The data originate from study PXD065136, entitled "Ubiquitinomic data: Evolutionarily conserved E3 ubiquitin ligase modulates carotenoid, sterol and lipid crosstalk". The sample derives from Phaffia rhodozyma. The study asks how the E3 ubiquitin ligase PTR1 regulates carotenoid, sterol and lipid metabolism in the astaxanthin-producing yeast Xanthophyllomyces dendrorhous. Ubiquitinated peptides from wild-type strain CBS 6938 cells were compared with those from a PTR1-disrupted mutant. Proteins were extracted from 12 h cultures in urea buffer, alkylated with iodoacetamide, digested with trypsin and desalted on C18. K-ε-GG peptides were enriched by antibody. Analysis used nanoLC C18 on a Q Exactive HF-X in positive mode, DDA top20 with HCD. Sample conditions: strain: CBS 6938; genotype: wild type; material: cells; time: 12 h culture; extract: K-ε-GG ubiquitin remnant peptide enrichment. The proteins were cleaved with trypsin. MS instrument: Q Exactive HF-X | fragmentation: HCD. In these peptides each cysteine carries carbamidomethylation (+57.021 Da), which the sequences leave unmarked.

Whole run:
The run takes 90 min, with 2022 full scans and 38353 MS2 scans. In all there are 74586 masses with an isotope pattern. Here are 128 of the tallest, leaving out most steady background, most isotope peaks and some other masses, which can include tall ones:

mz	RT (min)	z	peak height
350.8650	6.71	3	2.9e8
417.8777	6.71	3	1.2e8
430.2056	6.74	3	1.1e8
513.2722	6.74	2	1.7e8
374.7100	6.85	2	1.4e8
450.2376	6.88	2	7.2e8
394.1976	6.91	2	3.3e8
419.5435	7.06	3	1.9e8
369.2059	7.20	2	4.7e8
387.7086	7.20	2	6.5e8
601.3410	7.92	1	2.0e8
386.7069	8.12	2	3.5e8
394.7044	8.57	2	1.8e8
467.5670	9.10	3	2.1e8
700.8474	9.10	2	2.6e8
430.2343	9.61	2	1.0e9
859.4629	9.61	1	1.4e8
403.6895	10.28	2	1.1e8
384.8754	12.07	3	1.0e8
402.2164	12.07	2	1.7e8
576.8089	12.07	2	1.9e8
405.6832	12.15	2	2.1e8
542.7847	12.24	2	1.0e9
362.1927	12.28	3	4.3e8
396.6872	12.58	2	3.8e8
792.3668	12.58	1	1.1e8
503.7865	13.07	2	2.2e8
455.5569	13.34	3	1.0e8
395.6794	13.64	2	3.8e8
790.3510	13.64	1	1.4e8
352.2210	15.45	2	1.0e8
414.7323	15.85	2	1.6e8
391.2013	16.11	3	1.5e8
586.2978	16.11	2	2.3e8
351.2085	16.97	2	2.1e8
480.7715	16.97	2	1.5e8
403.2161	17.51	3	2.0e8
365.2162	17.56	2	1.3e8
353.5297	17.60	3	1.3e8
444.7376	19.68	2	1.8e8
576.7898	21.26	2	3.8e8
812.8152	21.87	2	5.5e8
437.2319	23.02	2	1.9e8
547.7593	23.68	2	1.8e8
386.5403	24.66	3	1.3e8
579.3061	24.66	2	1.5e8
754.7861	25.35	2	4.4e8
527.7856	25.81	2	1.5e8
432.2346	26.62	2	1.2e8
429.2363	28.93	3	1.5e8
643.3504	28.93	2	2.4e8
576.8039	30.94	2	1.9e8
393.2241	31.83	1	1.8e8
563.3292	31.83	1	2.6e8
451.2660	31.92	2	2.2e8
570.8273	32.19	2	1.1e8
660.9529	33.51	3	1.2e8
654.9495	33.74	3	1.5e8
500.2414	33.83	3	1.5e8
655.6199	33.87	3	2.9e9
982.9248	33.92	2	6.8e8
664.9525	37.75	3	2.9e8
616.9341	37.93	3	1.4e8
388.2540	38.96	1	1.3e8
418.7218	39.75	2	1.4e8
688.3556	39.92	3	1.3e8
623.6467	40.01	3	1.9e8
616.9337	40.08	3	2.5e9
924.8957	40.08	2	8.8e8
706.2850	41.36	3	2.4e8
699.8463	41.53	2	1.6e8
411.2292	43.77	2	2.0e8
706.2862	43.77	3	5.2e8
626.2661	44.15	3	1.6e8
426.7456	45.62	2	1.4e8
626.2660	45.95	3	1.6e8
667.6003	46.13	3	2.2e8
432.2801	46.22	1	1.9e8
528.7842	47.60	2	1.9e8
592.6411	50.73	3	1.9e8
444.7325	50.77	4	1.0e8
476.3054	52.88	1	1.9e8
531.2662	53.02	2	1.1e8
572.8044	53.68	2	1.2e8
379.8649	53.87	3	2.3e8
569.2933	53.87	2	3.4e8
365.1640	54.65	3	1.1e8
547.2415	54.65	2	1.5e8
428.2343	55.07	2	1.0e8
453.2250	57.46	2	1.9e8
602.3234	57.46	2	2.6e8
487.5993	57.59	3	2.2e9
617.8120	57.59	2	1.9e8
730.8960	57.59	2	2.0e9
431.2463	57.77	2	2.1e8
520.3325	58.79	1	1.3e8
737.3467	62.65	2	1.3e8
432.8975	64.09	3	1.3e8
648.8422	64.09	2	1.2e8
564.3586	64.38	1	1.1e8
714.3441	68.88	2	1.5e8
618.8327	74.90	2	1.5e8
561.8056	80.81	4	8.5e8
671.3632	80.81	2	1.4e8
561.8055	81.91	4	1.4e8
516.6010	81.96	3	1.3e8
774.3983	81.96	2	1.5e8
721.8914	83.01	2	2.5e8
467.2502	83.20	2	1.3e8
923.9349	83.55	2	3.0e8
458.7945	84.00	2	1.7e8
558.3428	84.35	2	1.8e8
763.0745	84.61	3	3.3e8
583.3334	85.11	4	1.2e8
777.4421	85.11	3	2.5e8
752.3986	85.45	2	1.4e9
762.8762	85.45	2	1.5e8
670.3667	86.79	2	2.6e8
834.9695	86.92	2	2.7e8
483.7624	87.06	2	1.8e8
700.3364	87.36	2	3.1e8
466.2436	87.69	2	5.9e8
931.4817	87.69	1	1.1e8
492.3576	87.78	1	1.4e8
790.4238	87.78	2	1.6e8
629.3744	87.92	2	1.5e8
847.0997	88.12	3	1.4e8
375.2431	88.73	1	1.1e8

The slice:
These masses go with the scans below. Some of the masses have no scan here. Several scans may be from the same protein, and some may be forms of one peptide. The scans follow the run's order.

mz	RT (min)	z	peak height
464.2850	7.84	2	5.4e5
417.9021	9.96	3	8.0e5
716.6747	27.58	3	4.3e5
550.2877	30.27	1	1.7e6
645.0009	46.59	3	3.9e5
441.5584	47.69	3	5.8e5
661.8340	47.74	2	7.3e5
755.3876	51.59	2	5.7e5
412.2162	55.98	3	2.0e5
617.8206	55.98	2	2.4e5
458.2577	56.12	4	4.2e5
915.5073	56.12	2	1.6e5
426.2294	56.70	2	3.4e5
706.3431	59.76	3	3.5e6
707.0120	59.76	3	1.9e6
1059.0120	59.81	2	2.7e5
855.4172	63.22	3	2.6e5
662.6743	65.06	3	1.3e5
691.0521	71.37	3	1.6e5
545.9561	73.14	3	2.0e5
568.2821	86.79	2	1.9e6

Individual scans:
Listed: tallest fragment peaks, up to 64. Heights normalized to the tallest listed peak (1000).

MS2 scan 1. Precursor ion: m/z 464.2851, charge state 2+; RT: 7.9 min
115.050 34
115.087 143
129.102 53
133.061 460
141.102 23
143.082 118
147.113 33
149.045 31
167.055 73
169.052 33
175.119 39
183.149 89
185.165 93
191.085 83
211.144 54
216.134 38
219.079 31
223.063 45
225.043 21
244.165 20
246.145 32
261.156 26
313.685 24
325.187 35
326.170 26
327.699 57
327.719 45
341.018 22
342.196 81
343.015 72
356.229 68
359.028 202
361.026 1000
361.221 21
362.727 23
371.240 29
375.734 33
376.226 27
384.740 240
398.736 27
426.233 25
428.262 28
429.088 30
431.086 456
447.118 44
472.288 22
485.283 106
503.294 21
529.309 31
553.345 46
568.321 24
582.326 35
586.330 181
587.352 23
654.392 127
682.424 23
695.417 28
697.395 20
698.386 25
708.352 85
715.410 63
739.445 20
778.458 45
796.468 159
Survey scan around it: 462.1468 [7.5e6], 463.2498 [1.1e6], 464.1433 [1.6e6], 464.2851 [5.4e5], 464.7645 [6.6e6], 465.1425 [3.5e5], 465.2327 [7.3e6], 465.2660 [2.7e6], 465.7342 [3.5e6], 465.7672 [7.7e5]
Fragment matches:
- 147.113: y1
- 244.165: y2
- 587.352: y4
- 715.410: y5
- 129.102: y1-H2O
- 697.395: y5-H2O
- 698.386: y5-NH3
- 185.165: a2
Proposed sequence: VIQK(gg)TPK
Conf.: fairly high, 85%
From: Multidrug resistance-associated abc transporter (A0A0F7SSN3, Phaffia rhodozyma)

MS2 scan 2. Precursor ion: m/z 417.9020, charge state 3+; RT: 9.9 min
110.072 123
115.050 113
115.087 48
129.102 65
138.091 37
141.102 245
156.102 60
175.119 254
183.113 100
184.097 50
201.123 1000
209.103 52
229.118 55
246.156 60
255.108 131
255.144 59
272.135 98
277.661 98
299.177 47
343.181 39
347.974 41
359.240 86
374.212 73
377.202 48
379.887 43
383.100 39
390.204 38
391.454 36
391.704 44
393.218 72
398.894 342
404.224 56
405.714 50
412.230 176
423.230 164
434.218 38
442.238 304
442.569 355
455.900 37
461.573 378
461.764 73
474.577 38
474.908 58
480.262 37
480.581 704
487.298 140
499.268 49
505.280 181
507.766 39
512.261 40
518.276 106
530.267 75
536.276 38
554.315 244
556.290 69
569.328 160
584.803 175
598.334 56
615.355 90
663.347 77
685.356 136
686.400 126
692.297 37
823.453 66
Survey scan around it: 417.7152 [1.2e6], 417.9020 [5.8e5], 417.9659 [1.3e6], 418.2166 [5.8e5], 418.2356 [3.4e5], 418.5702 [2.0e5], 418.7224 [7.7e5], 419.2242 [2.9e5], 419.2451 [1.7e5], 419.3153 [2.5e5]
Fragment matches:
- 175.119: y1
- 246.156: y2
- 359.240: y3
- 487.298: y4
- 615.355: y5
- 686.400: y6
- 823.453: y7
- 412.230: y7^2
- 461.764: y8^2
- 505.280: y9^2
- 598.334: y5-NH3
- 110.072: Imm-H
Proposed sequence: K(gg)SVHAQQLAR
Conf.: high, 99%
From: TM7S3/TM198-like domain-containing protein (A0A0F7SQC2, Phaffia rhodozyma)

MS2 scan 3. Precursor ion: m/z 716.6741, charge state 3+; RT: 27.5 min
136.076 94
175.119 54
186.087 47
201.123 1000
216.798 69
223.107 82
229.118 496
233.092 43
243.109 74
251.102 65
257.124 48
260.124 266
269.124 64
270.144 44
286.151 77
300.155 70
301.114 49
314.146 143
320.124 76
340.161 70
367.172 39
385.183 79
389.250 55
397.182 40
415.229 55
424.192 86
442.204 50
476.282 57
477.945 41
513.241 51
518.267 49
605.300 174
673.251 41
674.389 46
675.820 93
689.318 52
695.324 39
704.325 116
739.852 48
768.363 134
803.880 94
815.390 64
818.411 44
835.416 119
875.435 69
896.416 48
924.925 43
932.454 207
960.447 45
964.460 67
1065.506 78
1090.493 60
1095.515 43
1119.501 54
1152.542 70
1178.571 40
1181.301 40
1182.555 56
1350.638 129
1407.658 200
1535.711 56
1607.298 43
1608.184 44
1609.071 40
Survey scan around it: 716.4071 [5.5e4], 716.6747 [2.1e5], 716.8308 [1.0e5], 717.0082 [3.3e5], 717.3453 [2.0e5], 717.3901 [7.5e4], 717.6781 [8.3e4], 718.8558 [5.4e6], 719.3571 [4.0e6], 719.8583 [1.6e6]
Fragment matches:
- 389.250: y2
- 476.282: y3
- 835.416: y6
- 964.460: y7
- 1065.506: y8
- 1152.542: y9
- 1350.638: y11
- 675.820: y11^2
- 1407.658: y12
- 704.325: y12^2
- 739.852: y13^2
- 1535.711: y14
- 768.363: y14^2
- 803.880: y15^2
- 896.416: y18^2
- 924.925: y19^2
- 960.447: y20^2
- 229.118: b2
- 300.155: b3
- 695.324: y12-H2O^2
- 201.123: a2
- 186.087: int AGG
- 243.109: int AGGG
- 257.124: int GGAA
Proposed sequence: DIAGGGAAGAGPTSTETEESKK(gg)
Conf.: low, 50%
Could also be: DIAGGGAAGAGPTSTETEESK(gg)K, low, 50%
From: Multidrug resistance-associated abc transporter (A0A0F7SSN3, Phaffia rhodozyma)

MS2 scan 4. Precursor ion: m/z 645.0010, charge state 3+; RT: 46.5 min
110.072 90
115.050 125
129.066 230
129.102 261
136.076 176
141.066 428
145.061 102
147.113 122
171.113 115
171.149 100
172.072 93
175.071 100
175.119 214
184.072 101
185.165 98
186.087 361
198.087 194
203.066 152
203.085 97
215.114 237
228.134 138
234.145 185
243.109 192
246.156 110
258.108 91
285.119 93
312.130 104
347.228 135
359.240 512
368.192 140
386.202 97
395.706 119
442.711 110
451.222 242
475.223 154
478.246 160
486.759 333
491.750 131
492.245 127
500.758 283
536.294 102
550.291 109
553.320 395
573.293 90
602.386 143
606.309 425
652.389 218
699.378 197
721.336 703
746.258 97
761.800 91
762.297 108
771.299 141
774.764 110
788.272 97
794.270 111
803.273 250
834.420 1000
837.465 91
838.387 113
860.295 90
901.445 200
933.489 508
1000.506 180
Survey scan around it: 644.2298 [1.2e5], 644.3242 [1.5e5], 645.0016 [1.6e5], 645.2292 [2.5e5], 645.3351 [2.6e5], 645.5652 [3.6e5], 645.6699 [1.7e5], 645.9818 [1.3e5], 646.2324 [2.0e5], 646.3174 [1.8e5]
Fragment matches:
- 147.113: y1
- 234.145: y2
- 347.228: y3
- 606.309: y6
- 721.336: y7
- 834.420: y8
- 933.489: y9
- 203.066: b2
- 573.293: b4
- 901.445: b7
- 451.222: b7^2
- 1000.506: b8
- 500.758: b8^2
- 550.291: b9^2
- 129.102: y1-H2O
- 442.711: b7-NH3^2
- 491.750: b8-H2O^2
- 492.245: b8-NH3^2
- 175.071: a2
Proposed sequence: SDKK(gg)AEQVVLDGSDLSK
Conf.: low, 55%
Could also be: SDK(gg)KAEQVVLDGSDLSK, low, 40%
From: Multidrug resistance-associated abc transporter (A0A0F7SSN3, Phaffia rhodozyma)

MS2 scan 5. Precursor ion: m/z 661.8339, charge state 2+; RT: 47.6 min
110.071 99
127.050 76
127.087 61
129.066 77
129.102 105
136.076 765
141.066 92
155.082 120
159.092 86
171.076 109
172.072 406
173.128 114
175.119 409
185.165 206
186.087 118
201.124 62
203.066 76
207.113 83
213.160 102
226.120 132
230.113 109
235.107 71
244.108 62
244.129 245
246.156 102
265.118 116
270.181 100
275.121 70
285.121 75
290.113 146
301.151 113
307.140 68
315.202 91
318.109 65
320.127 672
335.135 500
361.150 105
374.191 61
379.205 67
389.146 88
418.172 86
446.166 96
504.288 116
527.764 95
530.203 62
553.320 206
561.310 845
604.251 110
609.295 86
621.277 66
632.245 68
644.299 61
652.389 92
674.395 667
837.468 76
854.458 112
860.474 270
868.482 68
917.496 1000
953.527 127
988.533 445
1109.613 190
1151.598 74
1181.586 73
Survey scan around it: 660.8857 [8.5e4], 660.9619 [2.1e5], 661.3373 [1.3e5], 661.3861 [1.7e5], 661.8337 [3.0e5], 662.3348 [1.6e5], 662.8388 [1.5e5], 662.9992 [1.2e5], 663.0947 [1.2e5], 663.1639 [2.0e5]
Fragment matches:
- 175.119: y1
- 504.288: y3
- 561.310: y4
- 674.395: y5
- 860.474: y6
- 917.496: y7
- 988.533: y8
- 1151.598: y9
- 172.072: b2
- 335.135: b3
- 318.109: b3-NH3
- 389.146: b4-NH3
- 446.166: b5-NH3
- 632.245: b6-NH3
- 307.140: a3
- 129.066: int AG
- 207.113: int YA-CO
- 235.107: int YA
- 244.108: int GW
- 136.076: Imm-Y
- 159.092: Imm-W
Proposed sequence: GNYAGWIGSK(gg)R
Conf.: high, 99%
From: Threonine/serine exporter-like N-terminal domain-containing protein (A0A0F7STV9, Phaffia rhodozyma)

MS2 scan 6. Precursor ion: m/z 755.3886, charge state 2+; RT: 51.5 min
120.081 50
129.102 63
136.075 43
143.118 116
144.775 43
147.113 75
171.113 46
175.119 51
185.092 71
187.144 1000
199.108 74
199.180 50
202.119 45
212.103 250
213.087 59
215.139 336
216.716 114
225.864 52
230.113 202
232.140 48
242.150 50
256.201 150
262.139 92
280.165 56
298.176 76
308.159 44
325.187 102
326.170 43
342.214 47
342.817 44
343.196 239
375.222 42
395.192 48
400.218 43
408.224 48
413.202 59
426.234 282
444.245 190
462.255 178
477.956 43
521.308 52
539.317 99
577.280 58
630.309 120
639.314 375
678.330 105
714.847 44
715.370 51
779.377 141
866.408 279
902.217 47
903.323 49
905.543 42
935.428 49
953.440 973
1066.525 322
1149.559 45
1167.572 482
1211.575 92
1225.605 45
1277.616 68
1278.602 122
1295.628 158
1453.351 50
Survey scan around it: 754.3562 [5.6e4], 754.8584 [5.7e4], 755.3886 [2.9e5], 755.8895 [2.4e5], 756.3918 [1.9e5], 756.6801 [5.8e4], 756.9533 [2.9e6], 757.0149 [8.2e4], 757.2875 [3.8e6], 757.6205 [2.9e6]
Fragment matches:
- 147.113: y1
- 262.139: y2
- 375.222: y3
- 462.255: y4
- 577.280: y5
- 678.330: y6
- 779.377: y7
- 866.408: y8
- 953.440: y9
- 1066.525: y10
- 1167.572: y11
- 1295.628: y12
- 215.139: b2
- 343.196: b3
- 444.245: b4
- 129.102: y1-H2O
- 935.428: y9-H2O
- 1149.559: y11-H2O
- 1277.616: y12-H2O
- 1278.602: y12-NH3
- 639.314: y12-H2O^2
- 325.187: b3-H2O
- 326.170: b3-NH3
- 426.234: b4-H2O
- 539.317: b5-H2O
- 187.144: a2
- 202.119: int QT-CO
- 212.103: int QT-H2O
- 230.113: int QT
- 242.150: int IQ
Proposed sequence: TIQTISSTTDSLDK
Conf.: high, 99%
From: Multidrug resistance-associated abc transporter (A0A0F7SSN3, Phaffia rhodozyma)

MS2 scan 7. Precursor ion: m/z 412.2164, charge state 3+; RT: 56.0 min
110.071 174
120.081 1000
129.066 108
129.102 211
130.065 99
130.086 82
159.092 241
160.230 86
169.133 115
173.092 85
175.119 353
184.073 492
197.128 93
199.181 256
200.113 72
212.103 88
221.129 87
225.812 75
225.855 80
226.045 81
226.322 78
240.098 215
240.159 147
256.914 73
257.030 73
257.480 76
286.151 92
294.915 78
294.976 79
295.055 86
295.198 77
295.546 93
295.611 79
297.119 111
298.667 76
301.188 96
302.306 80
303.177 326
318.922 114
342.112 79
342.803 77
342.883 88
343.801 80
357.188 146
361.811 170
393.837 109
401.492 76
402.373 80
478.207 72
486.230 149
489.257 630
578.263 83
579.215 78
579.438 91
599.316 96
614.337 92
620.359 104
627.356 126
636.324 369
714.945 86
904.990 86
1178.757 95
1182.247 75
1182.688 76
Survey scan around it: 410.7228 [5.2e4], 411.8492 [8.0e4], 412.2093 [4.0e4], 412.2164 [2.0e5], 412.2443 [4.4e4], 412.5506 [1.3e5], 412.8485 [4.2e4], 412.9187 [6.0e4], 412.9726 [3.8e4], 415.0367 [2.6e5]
Fragment matches:
- 175.119: y1
- 303.177: y2
- 489.257: y3
- 636.324: y4
- 357.188: b2
- 486.230: b3
- 599.316: b4
- 286.151: y2-NH3
- 120.081: Imm-F
- 159.092: Imm-W
Proposed sequence: NK(gg)ELFWQR
Conf.: fairly high, 95%
From: Multidrug resistance-associated abc transporter (A0A0F7SSN3, Phaffia rhodozyma)

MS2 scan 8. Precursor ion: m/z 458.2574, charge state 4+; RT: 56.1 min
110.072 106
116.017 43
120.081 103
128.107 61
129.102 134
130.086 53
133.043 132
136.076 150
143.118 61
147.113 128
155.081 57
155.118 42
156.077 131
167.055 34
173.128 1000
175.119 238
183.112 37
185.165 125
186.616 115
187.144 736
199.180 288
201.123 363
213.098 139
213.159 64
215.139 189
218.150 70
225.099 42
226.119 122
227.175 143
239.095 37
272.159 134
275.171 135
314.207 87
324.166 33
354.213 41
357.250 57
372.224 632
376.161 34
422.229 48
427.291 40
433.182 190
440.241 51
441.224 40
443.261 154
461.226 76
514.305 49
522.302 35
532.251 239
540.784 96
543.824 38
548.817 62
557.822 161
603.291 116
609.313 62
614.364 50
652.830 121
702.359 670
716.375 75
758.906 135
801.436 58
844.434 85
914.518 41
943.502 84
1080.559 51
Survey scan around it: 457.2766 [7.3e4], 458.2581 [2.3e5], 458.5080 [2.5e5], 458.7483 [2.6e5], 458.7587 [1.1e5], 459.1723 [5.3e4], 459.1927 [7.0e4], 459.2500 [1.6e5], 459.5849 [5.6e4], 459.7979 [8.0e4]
Fragment matches:
- 147.113: y1
- 218.150: y2
- 275.171: y3
- 372.224: y4
- 186.616: y4^2
- 443.261: y5
- 603.291: y6
- 716.375: y7
- 844.434: y8
- 943.502: y9
- 1080.559: y10
- 540.784: y10^2
- 609.313: y11^2
- 652.830: y12^2
- 702.359: y13^2
- 758.906: y14^2
- 201.123: b2
- 314.207: b3
- 427.291: b4
- 557.822: b10^2
- 614.364: b11^2
- 129.102: y1-H2O
- 130.086: y1-NH3
- 354.213: y4-H2O
- 183.112: b2-H2O
- 548.817: b10-H2O^2
- 173.128: a2
- 155.081: int PG
- 185.165: int VI-CO
- 199.180: int IL-CO
- 213.159: int VI
- 225.099: int SH
- 226.119: int APG
- 227.175: int IL
- 324.166: int VSH
- 461.226: int VSHH
- 110.072: Imm-H
- 133.043: Imm-C(cam)
Proposed sequence: TVILVSHHVQLCAPGAK
Conf.: high, 99%
From: Multidrug resistance-associated abc transporter (A0A0F7SSN3, Phaffia rhodozyma)

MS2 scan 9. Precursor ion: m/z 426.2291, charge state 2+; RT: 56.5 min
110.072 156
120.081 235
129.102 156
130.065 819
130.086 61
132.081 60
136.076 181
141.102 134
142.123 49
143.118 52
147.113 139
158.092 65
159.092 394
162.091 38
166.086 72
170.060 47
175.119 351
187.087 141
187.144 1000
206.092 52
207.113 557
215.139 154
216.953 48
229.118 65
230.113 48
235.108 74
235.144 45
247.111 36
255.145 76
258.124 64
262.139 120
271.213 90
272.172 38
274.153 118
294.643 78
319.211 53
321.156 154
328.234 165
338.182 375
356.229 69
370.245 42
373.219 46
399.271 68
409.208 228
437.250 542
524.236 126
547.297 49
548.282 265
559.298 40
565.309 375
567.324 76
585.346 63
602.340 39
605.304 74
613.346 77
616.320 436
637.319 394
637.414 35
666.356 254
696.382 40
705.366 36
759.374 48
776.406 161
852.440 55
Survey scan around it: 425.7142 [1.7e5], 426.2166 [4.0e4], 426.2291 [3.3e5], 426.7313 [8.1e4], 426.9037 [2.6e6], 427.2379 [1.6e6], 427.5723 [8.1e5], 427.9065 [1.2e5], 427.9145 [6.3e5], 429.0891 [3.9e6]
Fragment matches:
- 147.113: y1
- 262.139: y2
- 409.208: y3
- 524.236: y4
- 637.319: y5
- 215.139: b2
- 129.102: y1-H2O
- 130.086: y1-NH3
- 187.144: a2
- 120.081: Imm-F
Proposed sequence: TIIDFDK
Conf.: high, 99%
From: Multidrug resistance-associated abc transporter (A0A0F7SSN3, Phaffia rhodozyma)

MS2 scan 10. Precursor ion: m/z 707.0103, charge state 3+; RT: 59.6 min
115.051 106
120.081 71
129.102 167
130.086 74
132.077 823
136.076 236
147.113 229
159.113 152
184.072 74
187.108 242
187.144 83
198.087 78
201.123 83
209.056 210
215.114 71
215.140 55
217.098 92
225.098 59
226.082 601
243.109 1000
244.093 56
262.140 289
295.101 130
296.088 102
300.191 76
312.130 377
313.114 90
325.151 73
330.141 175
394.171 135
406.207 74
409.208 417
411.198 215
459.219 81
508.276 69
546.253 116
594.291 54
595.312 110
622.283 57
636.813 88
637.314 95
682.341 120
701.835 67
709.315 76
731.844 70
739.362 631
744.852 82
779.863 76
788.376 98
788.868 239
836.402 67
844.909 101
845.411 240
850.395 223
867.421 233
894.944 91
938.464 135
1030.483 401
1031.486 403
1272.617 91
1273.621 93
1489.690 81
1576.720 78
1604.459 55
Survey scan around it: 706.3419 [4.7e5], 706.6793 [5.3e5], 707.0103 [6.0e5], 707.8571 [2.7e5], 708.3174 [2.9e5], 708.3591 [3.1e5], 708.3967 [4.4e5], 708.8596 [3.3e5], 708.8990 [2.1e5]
Fragment matches:
- 147.113: y1
- 262.140: y2
- 409.208: y3
- 508.276: y4
- 595.312: y5
- 682.341: y6
- 739.362: y7
- 867.421: y8
- 1030.483: y9
- 1272.617: y10
- 636.813: y10^2
- 744.852: y12^2
- 788.376: y13^2
- 844.909: y14^2
- 243.109: b2
- 330.141: b3
- 129.102: y1-H2O
- 130.086: y1-NH3
- 850.395: y8-NH3
- 836.402: y14-NH3^2
- 225.098: b2-H2O
- 226.082: b2-NH3
- 312.130: b3-H2O
- 313.114: b3-NH3
- 411.198: b4-H2O
- 215.114: a2
- 159.113: int SV-CO
- 187.108: int SV
- 201.123: int LS
- 300.191: int SVL
- 406.207: int K(gg)Y
- 459.219: int SEK(gg)
- 546.253: int SSEK(gg)
- 622.283: int SEK(gg)Y
- 120.081: Imm-F
- 136.076: Imm-Y
- 637.314: y10^2+i
- 845.411: y14^2+i
- 1031.486: y9+i
- 1273.621: y10+i
Proposed sequence: NQSVLSSEK(gg)YQGSSVFDK with an M+2 precursor
Conf.: high, 99%
From: TM7S3/TM198-like domain-containing protein (A0A0F7SQC2, Phaffia rhodozyma)

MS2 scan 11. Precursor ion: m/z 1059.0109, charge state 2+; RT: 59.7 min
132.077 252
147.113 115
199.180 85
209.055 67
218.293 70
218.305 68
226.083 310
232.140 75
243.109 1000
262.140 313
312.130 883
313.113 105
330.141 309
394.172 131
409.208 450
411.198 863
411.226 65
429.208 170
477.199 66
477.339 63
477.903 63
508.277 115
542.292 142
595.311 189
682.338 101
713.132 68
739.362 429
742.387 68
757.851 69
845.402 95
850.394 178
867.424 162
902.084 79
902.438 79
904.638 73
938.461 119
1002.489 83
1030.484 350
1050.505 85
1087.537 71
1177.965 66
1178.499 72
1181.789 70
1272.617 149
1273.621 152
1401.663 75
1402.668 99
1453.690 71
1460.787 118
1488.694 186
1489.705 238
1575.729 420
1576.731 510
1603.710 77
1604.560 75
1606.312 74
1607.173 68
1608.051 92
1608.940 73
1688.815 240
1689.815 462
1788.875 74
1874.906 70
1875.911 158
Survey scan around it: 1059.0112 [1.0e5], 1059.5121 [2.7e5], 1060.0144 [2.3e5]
Fragment matches:
- 147.113: y1
- 262.140: y2
- 409.208: y3
- 508.277: y4
- 595.311: y5
- 682.338: y6
- 739.362: y7
- 867.424: y8
- 1030.484: y9
- 1272.617: y10
- 1401.663: y11
- 1488.694: y12
- 1575.729: y13
- 1688.815: y14
- 1874.906: y16
- 243.109: b2
- 330.141: b3
- 429.208: b4
- 542.292: b5
- 845.402: b8
- 1087.537: b9
- 850.394: y8-NH3
- 226.083: b2-NH3
- 312.130: b3-H2O
- 313.113: b3-NH3
- 411.198: b4-H2O
- 1050.505: precursor-NH3^2
- 1273.621: y10+i
- 1402.668: y11+i
- 1489.705: y12+i
- 1576.731: y13+i
- 1689.815: y14+i
Proposed sequence: NQSVLSSEK(gg)YQGSSVFDK
Conf.: high, 99%
From: TM7S3/TM198-like domain-containing protein (A0A0F7SQC2, Phaffia rhodozyma)

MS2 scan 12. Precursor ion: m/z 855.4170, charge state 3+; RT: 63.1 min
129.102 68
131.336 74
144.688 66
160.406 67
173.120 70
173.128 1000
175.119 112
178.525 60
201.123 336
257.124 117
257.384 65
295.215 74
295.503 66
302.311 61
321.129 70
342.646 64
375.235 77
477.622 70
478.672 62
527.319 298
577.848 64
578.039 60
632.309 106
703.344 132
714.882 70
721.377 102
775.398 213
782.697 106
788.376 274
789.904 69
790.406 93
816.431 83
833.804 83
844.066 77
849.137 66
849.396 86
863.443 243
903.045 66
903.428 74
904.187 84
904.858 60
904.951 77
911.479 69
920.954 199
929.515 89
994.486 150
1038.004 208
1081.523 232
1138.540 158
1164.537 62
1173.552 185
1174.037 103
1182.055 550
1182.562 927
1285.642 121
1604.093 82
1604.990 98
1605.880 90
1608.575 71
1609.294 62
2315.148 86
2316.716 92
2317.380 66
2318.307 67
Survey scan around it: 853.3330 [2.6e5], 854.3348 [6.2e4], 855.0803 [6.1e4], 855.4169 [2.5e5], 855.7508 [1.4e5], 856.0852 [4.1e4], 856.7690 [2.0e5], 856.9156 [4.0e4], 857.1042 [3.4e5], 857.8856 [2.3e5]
Fragment matches:
- 175.119: y1
- 632.309: y6
- 703.344: y7
- 816.431: y8
- 929.515: y9
- 1285.642: y13
- 721.377: y14^2
- 789.904: y15^2
- 863.443: y16^2
- 920.954: y17^2
- 994.486: y18^2
- 1038.004: y19^2
- 1081.523: y20^2
- 1138.540: y21^2
- 1182.055: y22^2
- 788.376: y22^3
- 201.123: b2
- 1173.552: y22-NH3^2
- 173.128: a2
- 849.396: precursor-NH3^3
- 257.124: int AGQ
- 790.406: y15^2+i
- 1182.562: y22^2+i
Proposed sequence: TVSNSSFDFHRPGSDIIAGQNTGR with an M+1 precursor
Conf.: high, 99%
From: Ca-transporting atpase (A0A0F7SI07, Phaffia rhodozyma)

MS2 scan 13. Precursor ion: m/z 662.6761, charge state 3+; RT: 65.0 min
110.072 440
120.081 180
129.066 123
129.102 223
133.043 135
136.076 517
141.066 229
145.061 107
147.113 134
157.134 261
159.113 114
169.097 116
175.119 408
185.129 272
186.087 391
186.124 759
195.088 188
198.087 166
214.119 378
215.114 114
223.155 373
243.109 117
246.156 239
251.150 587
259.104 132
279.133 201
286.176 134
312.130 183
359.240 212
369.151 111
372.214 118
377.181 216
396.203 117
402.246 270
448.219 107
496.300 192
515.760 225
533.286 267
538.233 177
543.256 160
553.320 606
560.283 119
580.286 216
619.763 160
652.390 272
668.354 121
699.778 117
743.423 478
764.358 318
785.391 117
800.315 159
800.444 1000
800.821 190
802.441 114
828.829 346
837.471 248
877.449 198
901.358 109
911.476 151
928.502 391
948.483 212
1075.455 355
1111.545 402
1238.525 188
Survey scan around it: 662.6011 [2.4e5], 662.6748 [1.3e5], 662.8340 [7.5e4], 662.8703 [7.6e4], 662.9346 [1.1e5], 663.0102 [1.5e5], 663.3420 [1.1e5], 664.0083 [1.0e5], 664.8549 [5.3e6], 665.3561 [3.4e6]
Fragment matches:
- 175.119: y1
- 402.246: y4
- 533.286: y5
- 743.423: y7
- 372.214: y7^2
- 800.444: y8
- 928.502: y9
- 251.150: b2
- 543.256: b4
- 785.391: b5
- 911.476: y9-NH3
- 396.203: b3-H2O
- 223.155: a2
- 110.072: Imm-H
- 133.043: Imm-C(cam)
- 136.076: Imm-Y
Proposed sequence: HLYEK(gg)CLQGPLMAGVR
Conf.: high, 99%
From: Multidrug resistance-associated abc transporter (A0A0F7SSN3, Phaffia rhodozyma)
Further peaks fit a co-eluting peptide: NVYAIGDNSMIK [z=2] - y1 147.113, b2 214.119, b3 377.181, b4 448.219, y7 764.358, y8 877.449, y9 948.483, y10 1111.545

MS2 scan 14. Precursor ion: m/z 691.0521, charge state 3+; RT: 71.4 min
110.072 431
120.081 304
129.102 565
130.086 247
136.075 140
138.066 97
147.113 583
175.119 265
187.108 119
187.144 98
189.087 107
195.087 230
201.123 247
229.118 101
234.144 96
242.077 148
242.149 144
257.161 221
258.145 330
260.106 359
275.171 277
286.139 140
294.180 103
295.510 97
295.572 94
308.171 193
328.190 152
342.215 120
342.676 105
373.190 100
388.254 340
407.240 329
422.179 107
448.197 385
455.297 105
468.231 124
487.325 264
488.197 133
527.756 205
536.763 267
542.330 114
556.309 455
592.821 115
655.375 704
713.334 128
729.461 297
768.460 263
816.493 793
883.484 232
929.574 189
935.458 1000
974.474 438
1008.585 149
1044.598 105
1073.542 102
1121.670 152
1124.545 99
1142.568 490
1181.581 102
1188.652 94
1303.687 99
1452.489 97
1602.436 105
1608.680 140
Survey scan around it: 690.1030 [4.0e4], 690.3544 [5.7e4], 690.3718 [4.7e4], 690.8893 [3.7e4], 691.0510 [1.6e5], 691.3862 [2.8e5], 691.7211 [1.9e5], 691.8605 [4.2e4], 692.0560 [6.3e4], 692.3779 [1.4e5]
Fragment matches:
- 147.113: y1
- 275.171: y2
- 388.254: y3
- 487.325: y4
- 729.461: y5
- 816.493: y6
- 929.574: y7
- 1044.598: y8
- 1188.652: y10
- 1303.687: y11
- 556.309: b5
- 655.375: b6
- 328.190: b6^2
- 768.460: b7
- 883.484: b8
- 1142.568: b11
- 129.102: y1-H2O
- 130.086: y1-NH3
- 257.161: y2-H2O
- 258.145: y2-NH3
- 1124.545: b11-H2O
- 201.123: int LS
- 229.118: int LD
- 242.149: int IQ
- 286.139: int LDG
- 342.215: int K(gg)V
- 455.297: int K(gg)VI
- 542.330: int LSK(gg)V
Proposed sequence: KAEQVVLDGSDLSK(gg)VIQK
Conf.: high, 99%
From: Multidrug resistance-associated abc transporter (A0A0F7SSN3, Phaffia rhodozyma)

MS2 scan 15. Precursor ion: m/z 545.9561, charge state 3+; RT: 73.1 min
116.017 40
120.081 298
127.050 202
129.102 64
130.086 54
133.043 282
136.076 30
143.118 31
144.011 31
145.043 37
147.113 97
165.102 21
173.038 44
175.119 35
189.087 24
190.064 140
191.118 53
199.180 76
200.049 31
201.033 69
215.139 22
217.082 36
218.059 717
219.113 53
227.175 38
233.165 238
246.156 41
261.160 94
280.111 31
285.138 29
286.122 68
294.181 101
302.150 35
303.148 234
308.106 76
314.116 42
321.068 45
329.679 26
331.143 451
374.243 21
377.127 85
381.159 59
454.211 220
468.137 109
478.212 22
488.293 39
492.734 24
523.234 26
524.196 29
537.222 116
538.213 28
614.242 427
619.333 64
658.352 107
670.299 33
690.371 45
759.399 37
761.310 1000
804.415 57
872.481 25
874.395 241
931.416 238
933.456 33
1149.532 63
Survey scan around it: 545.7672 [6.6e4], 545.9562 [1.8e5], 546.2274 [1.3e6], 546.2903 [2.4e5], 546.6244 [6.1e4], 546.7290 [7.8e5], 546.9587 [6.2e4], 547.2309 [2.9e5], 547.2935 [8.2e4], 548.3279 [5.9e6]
Fragment matches:
- 175.119: y1
- 246.156: y2
- 488.293: y3
- 619.333: y4
- 690.371: y5
- 804.415: y6
- 933.456: y7
- 1149.532: y9
- 261.160: b2
- 374.243: b3
- 523.234: y8-NH3^2
- 233.165: a2
- 120.081: Imm-F
Proposed sequence: FILLSEENAMK(gg)AR
Conf.: fairly high, 90%
From: Multidrug resistance-associated abc transporter (A0A0F7SSN3, Phaffia rhodozyma)
Further peaks fit a co-eluting peptide: CGIFCCFK [z=2] - y1 147.113, b2 218.059, y2 294.181, b3 331.143, y3 454.211, b4 478.212, y4 614.242, y5 761.310, y6 874.395, y7 931.416

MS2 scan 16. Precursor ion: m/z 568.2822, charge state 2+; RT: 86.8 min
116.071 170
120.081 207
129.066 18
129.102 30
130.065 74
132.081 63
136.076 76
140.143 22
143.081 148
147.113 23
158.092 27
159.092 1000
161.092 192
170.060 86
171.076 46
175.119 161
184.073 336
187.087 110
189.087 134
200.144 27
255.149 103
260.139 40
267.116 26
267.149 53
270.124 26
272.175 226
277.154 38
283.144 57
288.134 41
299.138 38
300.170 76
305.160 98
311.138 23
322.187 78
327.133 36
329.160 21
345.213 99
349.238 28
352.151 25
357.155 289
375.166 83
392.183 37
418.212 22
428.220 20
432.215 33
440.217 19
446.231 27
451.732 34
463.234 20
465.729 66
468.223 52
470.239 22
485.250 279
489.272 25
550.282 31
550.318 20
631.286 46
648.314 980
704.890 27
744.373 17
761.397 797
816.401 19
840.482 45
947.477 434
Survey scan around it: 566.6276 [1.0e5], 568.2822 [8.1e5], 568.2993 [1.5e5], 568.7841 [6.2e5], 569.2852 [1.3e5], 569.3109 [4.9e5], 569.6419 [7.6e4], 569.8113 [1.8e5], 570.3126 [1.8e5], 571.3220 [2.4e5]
Fragment matches:
- 175.119: y1
- 322.187: y2
- 485.250: y3
- 648.314: y4
- 761.397: y5
- 947.477: y6
- 189.087: b2
- 375.166: b3
- 158.092: y1-NH3
- 305.160: y2-NH3
- 468.223: y3-NH3
- 631.286: y4-NH3
- 744.373: y5-NH3
- 465.729: y6-NH3^2
- 171.076: b2-H2O
- 357.155: b3-H2O
- 470.239: b4-H2O
- 161.092: a2
- 260.139: int TW-CO
- 270.124: int TW-H2O
- 272.175: int WL-CO
- 277.154: int LY
- 283.144: int YF-CO
- 288.134: int TW
- 299.138: int YY-CO
- 300.170: int WL
- 311.138: int YF
- 327.133: int YY
- 440.217: int LYY
- 463.234: int WLY
- 120.081: Imm-F
- 136.076: Imm-Y
- 159.092: Imm-W
Proposed sequence: STWLYYFR
Conf.: high, 99%
From: Multidrug resistance-associated abc transporter (A0A0F7SSN3, Phaffia rhodozyma)

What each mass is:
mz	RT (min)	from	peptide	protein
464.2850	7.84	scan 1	VIQK(gg)TPK	Multidrug resistance-associated abc transporter (A0A0F7SSN3)
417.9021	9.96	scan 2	K(gg)SVHAQQLAR	TM7S3/TM198-like domain-containing protein (A0A0F7SQC2)
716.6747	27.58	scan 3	DIAGGGAAGAGPTSTETEESKK(gg) (site uncertain)	Multidrug resistance-associated abc transporter (A0A0F7SSN3)
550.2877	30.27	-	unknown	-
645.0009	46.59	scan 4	SDKK(gg)AEQVVLDGSDLSK (site uncertain)	Multidrug resistance-associated abc transporter (A0A0F7SSN3)
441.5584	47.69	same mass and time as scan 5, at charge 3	GNYAGWIGSK(gg)R	Threonine/serine exporter-like N-terminal domain-containing protein (A0A0F7STV9)
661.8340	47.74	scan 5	GNYAGWIGSK(gg)R	Threonine/serine exporter-like N-terminal domain-containing protein (A0A0F7STV9)
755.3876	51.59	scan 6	TIQTISSTTDSLDK	Multidrug resistance-associated abc transporter (A0A0F7SSN3)
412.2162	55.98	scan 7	NK(gg)ELFWQR	Multidrug resistance-associated abc transporter (A0A0F7SSN3)
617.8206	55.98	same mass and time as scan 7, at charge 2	NK(gg)ELFWQR	Multidrug resistance-associated abc transporter (A0A0F7SSN3)
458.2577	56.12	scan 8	TVILVSHHVQLCAPGAK	Multidrug resistance-associated abc transporter (A0A0F7SSN3)
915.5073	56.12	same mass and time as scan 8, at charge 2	TVILVSHHVQLCAPGAK	Multidrug resistance-associated abc transporter (A0A0F7SSN3)
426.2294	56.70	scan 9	TIIDFDK	Multidrug resistance-associated abc transporter (A0A0F7SSN3)
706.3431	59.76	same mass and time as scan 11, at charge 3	NQSVLSSEK(gg)YQGSSVFDK	TM7S3/TM198-like domain-containing protein (A0A0F7SQC2)
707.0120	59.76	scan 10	NQSVLSSEK(gg)YQGSSVFDK with an M+2 precursor	TM7S3/TM198-like domain-containing protein (A0A0F7SQC2)
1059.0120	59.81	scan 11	NQSVLSSEK(gg)YQGSSVFDK	TM7S3/TM198-like domain-containing protein (A0A0F7SQC2)
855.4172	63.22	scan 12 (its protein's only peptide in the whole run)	TVSNSSFDFHRPGSDIIAGQNTGR with an M+1 precursor	Ca-transporting atpase (A0A0F7SI07) (rests on one peptide)
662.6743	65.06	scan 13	HLYEK(gg)CLQGPLMAGVR	Multidrug resistance-associated abc transporter (A0A0F7SSN3)
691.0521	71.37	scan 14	KAEQVVLDGSDLSK(gg)VIQK	Multidrug resistance-associated abc transporter (A0A0F7SSN3)
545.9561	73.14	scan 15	FILLSEENAMK(gg)AR	Multidrug resistance-associated abc transporter (A0A0F7SSN3)
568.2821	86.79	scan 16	STWLYYFR	Multidrug resistance-associated abc transporter (A0A0F7SSN3)

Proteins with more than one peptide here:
- Scans 1, 3, 4, 6, 7, 8, 9, 13, 14, 15 and 16: 11 peptides of Multidrug resistance-associated abc transporter (A0A0F7SSN3, Phaffia rhodozyma). These scans cover residues 240-253, 445-466, 552-564, 599-606, 906-938, 998-1021, 1037-1044 and 1581-1587 of its 1643 residues.
- Scans 2, 10 and 11: 2 peptides of TM7S3/TM198-like domain-containing protein (A0A0F7SQC2, Phaffia rhodozyma). These scans cover residues 344-353 and 376-393 of its 704 residues.